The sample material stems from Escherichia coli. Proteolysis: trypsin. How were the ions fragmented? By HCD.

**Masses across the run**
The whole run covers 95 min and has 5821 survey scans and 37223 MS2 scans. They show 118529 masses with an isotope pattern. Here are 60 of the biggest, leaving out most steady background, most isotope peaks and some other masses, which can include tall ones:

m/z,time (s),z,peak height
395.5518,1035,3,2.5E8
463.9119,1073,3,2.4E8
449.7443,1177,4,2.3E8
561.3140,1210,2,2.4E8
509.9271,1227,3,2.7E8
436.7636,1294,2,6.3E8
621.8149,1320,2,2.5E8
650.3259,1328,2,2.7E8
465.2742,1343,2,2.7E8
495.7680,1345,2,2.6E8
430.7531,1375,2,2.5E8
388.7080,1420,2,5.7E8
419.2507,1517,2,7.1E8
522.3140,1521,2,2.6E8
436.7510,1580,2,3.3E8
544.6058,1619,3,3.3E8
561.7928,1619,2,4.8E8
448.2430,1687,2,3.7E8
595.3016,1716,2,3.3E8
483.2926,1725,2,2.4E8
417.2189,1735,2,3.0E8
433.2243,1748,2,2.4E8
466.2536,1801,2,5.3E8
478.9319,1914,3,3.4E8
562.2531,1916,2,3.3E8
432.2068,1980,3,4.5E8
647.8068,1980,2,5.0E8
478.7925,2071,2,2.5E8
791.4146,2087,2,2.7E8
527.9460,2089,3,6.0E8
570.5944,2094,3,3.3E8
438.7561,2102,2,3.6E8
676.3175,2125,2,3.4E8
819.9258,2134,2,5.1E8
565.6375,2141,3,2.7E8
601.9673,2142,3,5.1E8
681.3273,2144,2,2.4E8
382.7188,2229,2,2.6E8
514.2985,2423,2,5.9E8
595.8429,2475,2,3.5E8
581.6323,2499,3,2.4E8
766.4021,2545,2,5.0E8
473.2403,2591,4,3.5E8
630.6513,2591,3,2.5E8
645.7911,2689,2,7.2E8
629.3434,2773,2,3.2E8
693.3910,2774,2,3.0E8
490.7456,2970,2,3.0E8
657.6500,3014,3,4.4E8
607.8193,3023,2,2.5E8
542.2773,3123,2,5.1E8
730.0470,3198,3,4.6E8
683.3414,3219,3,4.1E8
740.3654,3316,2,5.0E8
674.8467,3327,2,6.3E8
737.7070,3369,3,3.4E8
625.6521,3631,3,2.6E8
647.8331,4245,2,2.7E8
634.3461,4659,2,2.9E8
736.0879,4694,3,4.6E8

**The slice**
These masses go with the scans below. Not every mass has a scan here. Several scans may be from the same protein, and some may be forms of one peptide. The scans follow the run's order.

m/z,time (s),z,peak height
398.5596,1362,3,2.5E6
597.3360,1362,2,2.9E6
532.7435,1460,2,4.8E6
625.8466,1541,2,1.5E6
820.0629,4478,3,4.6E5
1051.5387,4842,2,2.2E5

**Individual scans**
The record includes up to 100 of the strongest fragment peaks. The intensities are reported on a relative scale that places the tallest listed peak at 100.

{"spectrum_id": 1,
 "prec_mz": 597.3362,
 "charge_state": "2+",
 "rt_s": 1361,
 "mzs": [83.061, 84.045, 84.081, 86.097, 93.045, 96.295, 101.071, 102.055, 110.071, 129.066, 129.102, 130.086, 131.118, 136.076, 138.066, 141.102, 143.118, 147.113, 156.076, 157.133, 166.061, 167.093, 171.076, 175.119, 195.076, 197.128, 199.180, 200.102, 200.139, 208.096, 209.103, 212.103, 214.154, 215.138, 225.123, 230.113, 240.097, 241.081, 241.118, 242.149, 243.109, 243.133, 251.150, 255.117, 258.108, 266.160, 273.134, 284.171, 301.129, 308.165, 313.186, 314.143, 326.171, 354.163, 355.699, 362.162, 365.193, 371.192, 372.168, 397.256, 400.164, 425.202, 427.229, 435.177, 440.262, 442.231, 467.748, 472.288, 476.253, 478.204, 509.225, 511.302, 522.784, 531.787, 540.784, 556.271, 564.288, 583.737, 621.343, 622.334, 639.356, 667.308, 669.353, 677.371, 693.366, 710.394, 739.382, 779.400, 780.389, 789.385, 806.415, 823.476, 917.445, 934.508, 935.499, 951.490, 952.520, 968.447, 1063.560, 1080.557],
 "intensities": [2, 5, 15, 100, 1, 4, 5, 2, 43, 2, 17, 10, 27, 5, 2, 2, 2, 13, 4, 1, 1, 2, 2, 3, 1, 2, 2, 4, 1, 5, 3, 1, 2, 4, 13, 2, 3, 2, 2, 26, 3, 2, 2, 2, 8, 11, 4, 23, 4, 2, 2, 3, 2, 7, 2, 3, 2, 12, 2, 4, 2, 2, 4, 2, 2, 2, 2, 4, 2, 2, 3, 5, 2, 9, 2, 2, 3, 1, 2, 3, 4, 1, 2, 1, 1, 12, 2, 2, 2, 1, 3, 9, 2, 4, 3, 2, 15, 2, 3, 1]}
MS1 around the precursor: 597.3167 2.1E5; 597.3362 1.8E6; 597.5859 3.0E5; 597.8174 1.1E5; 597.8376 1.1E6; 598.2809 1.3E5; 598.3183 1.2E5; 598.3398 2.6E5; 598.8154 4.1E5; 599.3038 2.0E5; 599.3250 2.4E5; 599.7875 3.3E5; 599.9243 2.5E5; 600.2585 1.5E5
Call: IQELAQNIHK
Confidence in the match: 0.99
Next best: none
Peak identities:
* 84.05 = imm(E-H2O)
* 84.08 = imm(K-NH3)
* 86.10 = imm(L/I)
* 101.07 = imm(Q)
* 102.06 = imm(E)
* 110.07 = imm(H)
* 129.10 = y1-H2O
* 130.09 = y1-NH3
* 147.11 = y1
* 200.10 = AQ internal
* 214.15 = a2
* 215.14 = EL-CO internal
* 225.12 = b2-NH3
* 230.11 = QE-CO internal
* 240.10 = QE-H2O internal
* 242.15 = b2
* 243.11 = QN internal
* 243.13 = EL internal
* 251.15 = IH internal
* 258.11 = QE internal
* 266.16 = y2-H2O
* 284.17 = y2
* 313.19 = LAQ internal
* 314.14 = AQN internal
* 354.16 = b3-NH3
* 355.70 = y6++
* 365.19 = NIH internal
* 371.19 = b3
* 397.26 = y3
* 427.23 = LAQN internal
* 442.23 = QELA internal
* 511.30 = y4
* 531.79 = y9-H2O++
* 622.33 = y5-NH3
* 639.36 = y5
* 693.37 = y6-NH3
* 710.39 = y6
* 779.40 = b7-H2O
* 780.39 = b7-NH3
* 823.48 = y7
* 934.51 = y8-H2O
* 935.50 = y8-NH3
* 952.52 = y8
* 1063.56 = y9-NH3

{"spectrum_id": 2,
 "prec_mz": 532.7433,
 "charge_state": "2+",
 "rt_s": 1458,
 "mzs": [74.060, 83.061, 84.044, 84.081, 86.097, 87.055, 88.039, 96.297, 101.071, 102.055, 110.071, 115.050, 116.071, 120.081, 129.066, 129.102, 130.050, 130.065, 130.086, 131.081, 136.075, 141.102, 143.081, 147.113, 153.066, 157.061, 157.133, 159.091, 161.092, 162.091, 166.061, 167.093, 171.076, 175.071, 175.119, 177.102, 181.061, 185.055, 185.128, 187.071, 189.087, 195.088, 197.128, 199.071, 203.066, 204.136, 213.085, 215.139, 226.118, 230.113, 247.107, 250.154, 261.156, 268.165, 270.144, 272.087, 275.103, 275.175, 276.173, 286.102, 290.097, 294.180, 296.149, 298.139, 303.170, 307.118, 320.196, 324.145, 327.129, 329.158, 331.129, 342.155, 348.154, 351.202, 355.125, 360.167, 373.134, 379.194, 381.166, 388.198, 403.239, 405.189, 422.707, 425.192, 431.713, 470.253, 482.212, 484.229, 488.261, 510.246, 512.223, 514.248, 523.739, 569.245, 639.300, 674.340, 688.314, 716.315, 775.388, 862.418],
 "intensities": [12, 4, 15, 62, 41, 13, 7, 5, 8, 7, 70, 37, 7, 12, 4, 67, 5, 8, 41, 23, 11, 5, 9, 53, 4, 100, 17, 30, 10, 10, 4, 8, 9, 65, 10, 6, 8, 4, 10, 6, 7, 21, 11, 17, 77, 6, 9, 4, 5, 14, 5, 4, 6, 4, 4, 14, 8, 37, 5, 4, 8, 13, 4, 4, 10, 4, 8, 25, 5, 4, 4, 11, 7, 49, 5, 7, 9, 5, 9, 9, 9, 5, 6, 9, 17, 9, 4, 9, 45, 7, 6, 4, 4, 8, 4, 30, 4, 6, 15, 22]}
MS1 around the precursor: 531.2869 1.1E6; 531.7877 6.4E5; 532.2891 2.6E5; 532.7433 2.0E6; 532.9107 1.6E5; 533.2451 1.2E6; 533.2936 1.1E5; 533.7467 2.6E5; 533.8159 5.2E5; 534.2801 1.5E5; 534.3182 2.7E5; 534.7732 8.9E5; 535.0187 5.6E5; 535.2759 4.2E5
Call: SDSTWHGFK
Confidence in the match: 0.99
Next best: none
Peak identities:
* 74.06 = imm(T)
* 84.08 = imm(K-NH3)
* 88.04 = imm(D)
* 110.07 = imm(H)
* 120.08 = imm(F)
* 129.10 = y1-H2O
* 130.09 = y1-NH3
* 147.11 = y1
* 159.09 = imm(W)
* 175.07 = a2
* 185.06 = b2-H2O
* 203.07 = b2
* 272.09 = b3-H2O
* 290.10 = b3
* 294.18 = y2
* 329.16 = y5-NH3++
* 342.16 = HGF internal
* 351.20 = y3
* 373.13 = b4-H2O
* 379.19 = y6-H2O++
* 381.17 = WHG internal
* 388.20 = y6++
* 422.71 = y7-H2O++
* 425.19 = TWH internal
* 431.71 = y7++
* 470.25 = y4-H2O
* 482.21 = TWHG internal
* 488.26 = y4
* 512.22 = STWH internal
* 523.74 = precursor-H2O++
* 674.34 = y5
* 775.39 = y6
* 862.42 = y7

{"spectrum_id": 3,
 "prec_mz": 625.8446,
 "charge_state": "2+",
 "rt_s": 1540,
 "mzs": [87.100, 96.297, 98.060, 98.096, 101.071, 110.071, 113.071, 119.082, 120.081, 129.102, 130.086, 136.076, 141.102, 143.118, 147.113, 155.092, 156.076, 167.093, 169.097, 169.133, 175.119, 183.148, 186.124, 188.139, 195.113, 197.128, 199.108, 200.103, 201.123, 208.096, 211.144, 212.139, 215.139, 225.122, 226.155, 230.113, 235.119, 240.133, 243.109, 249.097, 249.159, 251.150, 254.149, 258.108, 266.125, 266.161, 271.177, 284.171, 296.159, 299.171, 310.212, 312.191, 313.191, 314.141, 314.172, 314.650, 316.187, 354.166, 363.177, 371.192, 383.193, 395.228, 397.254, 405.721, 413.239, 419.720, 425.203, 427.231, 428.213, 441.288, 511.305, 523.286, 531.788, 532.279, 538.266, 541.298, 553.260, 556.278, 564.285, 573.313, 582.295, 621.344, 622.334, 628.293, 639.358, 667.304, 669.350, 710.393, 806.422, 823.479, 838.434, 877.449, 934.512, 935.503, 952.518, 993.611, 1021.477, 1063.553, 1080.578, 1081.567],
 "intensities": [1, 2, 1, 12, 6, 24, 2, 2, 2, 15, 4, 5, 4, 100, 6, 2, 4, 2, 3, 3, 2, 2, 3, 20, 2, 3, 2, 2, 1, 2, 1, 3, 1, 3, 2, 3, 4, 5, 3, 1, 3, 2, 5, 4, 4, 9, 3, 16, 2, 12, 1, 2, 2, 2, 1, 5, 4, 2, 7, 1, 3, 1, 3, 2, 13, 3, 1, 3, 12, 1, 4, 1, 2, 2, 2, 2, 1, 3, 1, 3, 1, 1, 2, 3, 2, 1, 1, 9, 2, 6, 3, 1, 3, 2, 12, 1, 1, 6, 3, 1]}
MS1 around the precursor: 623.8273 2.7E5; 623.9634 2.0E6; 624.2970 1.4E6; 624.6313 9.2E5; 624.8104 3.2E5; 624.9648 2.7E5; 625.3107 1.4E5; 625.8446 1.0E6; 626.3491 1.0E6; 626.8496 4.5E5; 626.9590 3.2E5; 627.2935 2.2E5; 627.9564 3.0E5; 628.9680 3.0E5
Relative to scan 1, the neutral mass is about 57.02 Da heavier. Shared peaks include scan 1's y1, y2, y3, y5, y6, y7 and y8. Shifted by that mass: scan 1's b2 to 299.17, b3 to 428.21.
Call: [Carbamidomethyl]-IQELAQNIHK
Confidence in the match: 0.85
Next best: other (0.15)
Peak identities:
* 101.07 = imm(Q)
* 110.07 = imm(H)
* 129.10 = y1-H2O
* 130.09 = y1-NH3
* 143.12 = a1
* 147.11 = y1
* 200.10 = AQ internal
* 230.11 = QE-CO internal
* 243.11 = QN internal
* 251.15 = IH internal
* 258.11 = QE internal
* 266.16 = y2-H2O
* 271.18 = a2
* 284.17 = y2
* 296.16 = ELA-H2O internal
* 299.17 = b2
* 314.17 = ELA internal
* 371.19 = QEL internal
* 397.25 = y3
* 427.23 = LAQN internal
* 428.21 = b3
* 523.29 = b4-H2O
* 531.79 = y9-H2O++
* 532.28 = y9-NH3++
* 541.30 = b4
* 622.33 = y5-NH3
* 639.36 = y5
* 710.39 = y6
* 823.48 = y7
* 934.51 = y8-H2O
* 952.52 = y8
* 1063.55 = y9-NH3
* 1080.58 = y9

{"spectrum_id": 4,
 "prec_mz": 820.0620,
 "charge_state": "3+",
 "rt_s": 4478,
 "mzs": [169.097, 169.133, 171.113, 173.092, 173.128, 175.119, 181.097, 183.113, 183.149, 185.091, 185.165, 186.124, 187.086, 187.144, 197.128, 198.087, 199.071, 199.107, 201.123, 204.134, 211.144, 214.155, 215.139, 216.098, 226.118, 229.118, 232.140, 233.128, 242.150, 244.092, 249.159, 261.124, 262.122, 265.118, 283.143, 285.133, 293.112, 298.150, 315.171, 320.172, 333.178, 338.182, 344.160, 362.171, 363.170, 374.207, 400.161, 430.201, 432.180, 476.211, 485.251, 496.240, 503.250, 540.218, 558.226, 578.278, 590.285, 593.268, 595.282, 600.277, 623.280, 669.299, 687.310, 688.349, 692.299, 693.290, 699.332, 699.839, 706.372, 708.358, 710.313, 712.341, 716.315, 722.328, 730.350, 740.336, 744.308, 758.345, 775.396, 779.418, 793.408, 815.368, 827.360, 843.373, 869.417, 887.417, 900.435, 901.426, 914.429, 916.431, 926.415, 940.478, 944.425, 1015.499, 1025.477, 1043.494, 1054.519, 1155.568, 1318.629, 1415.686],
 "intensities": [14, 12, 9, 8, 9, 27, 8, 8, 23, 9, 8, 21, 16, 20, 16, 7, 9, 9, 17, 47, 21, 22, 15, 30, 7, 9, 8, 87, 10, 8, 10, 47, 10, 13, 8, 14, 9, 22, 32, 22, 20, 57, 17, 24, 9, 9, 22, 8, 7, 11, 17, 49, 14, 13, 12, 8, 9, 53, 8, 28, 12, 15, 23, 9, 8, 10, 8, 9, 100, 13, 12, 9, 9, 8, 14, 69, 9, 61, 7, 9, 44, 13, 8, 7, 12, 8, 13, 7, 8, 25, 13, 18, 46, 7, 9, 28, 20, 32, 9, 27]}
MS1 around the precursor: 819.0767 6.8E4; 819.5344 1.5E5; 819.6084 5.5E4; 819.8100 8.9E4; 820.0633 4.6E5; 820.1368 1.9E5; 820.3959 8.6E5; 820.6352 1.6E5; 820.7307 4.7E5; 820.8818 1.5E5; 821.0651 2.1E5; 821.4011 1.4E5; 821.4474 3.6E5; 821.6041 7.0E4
Call: SIHFDSAWVPYTNFSPIYEGK
Confidence in the match: 0.99
Next best: none
Peak identities:
* 169.13 = VP-CO internal
* 173.13 = a2
* 183.11 = b2-H2O
* 183.15 = PI-CO internal
* 185.09 = SP internal
* 186.12 = y2-H2O
* 197.13 = VP internal
* 198.09 = TN-H2O internal
* 201.12 = b2
* 204.13 = y2
* 211.14 = PI internal
* 216.10 = TN internal
* 233.13 = PY-CO internal
* 261.12 = PY internal
* 265.12 = YT internal
* 285.13 = HF internal
* 293.11 = YE internal
* 320.17 = b3-H2O
* 333.18 = y3
* 338.18 = b3
* 344.16 = b6++
* 362.17 = PYT internal
* 374.21 = PIY internal
* 400.16 = HFD internal
* 476.21 = PYTN internal
* 485.25 = b4
* 496.24 = y4
* 503.25 = PIYE internal
* 600.28 = b5
* 623.28 = PYTNF internal
* 669.30 = b6-H2O
* 687.31 = b6
* 699.84 = y12-NH3++
* 706.37 = y6
* 710.31 = PYTNFS internal
* 730.35 = a7
* 740.34 = b7-H2O
* 758.35 = b7
* 775.40 = y7-H2O
* 793.41 = y7
* 916.43 = b16-H2O++
* 926.42 = b8-H2O
* 940.48 = y8
* 944.43 = b8
* 1015.50 = a9
* 1025.48 = b9-H2O
* 1043.49 = b9
* 1054.52 = y9
* 1155.57 = y10
* 1318.63 = y11
* 1415.69 = y12

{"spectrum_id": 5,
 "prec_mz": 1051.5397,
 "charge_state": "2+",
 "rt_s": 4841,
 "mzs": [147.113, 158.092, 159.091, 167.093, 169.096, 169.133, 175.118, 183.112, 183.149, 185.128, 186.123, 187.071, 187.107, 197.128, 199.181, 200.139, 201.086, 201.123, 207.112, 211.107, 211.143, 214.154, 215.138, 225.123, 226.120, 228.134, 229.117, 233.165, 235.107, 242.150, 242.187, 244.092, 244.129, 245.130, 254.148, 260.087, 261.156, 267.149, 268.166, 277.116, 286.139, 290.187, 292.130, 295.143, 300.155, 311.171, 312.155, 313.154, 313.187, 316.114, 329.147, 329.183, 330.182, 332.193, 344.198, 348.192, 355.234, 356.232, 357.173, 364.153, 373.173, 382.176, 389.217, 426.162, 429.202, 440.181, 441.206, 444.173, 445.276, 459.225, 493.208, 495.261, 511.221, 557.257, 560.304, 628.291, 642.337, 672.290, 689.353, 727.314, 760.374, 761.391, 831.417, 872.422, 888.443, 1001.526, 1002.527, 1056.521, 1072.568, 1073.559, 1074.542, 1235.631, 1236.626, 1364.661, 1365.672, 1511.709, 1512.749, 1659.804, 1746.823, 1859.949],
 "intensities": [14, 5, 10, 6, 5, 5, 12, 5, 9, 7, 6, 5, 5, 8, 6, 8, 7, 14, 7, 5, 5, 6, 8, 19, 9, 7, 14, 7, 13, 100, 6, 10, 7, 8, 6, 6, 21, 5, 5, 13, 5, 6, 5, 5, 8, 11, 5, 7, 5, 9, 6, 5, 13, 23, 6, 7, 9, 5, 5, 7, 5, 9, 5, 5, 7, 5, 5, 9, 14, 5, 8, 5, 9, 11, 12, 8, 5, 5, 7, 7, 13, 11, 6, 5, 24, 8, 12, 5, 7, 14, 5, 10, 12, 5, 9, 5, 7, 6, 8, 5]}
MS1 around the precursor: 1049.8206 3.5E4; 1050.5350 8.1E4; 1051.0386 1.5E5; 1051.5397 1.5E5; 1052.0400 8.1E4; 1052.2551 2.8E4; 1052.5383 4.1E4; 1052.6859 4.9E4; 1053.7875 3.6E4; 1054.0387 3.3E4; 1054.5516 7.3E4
Call: LQISFFEYALGAAEDIANK at M+2
Confidence in the match: 0.99
Next best: none
Peak identities:
* 147.11 = y1
* 214.15 = a2
* 225.12 = b2-NH3
* 242.15 = b2
* 244.13 = y2-NH3
* 261.16 = y2
* 300.16 = DIA internal
* 311.17 = QIS-H2O internal
* 313.19 = ALGA internal
* 316.11 = AED internal
* 329.15 = GAAE internal
* 329.18 = QIS internal
* 330.18 = ISF-H2O internal
* 332.19 = y3
* 348.19 = ISF internal
* 355.23 = b3
* 364.15 = EYA internal
* 382.18 = SFF internal
* 440.18 = FEY internal
* 445.28 = y4
* 495.26 = ISFF internal
* 511.22 = SFFE internal
* 560.30 = y5
* 689.35 = y6
* 760.37 = y7
* 831.42 = y8
* 888.44 = y9
* 1001.53 = y10
* 1002.53 = y10 M+1
* 1072.57 = y11
* 1235.63 = y12
* 1236.63 = y12 M+1
* 1364.66 = y13
* 1365.67 = y13 M+1

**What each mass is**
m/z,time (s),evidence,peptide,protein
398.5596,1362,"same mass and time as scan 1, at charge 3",IQELAQNIHK,cadA
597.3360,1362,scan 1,IQELAQNIHK,cadA
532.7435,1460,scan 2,SDSTWHGFK,cadA
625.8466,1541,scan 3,[Carbamidomethyl]-IQELAQNIHK,cadA
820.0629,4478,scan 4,SIHFDSAWVPYTNFSPIYEGK,cadA
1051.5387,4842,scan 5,LQISFFEYALGAAEDIANK at M+2,cadA

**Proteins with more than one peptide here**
- Scans 1, 2, 3, 4 and 5: 4 peptides of Inducible lysine decarboxylase (cadA, P0A9H4). These scans cover residues 98-116, 326-346, 469-477 and 586-595 of its 715 residues.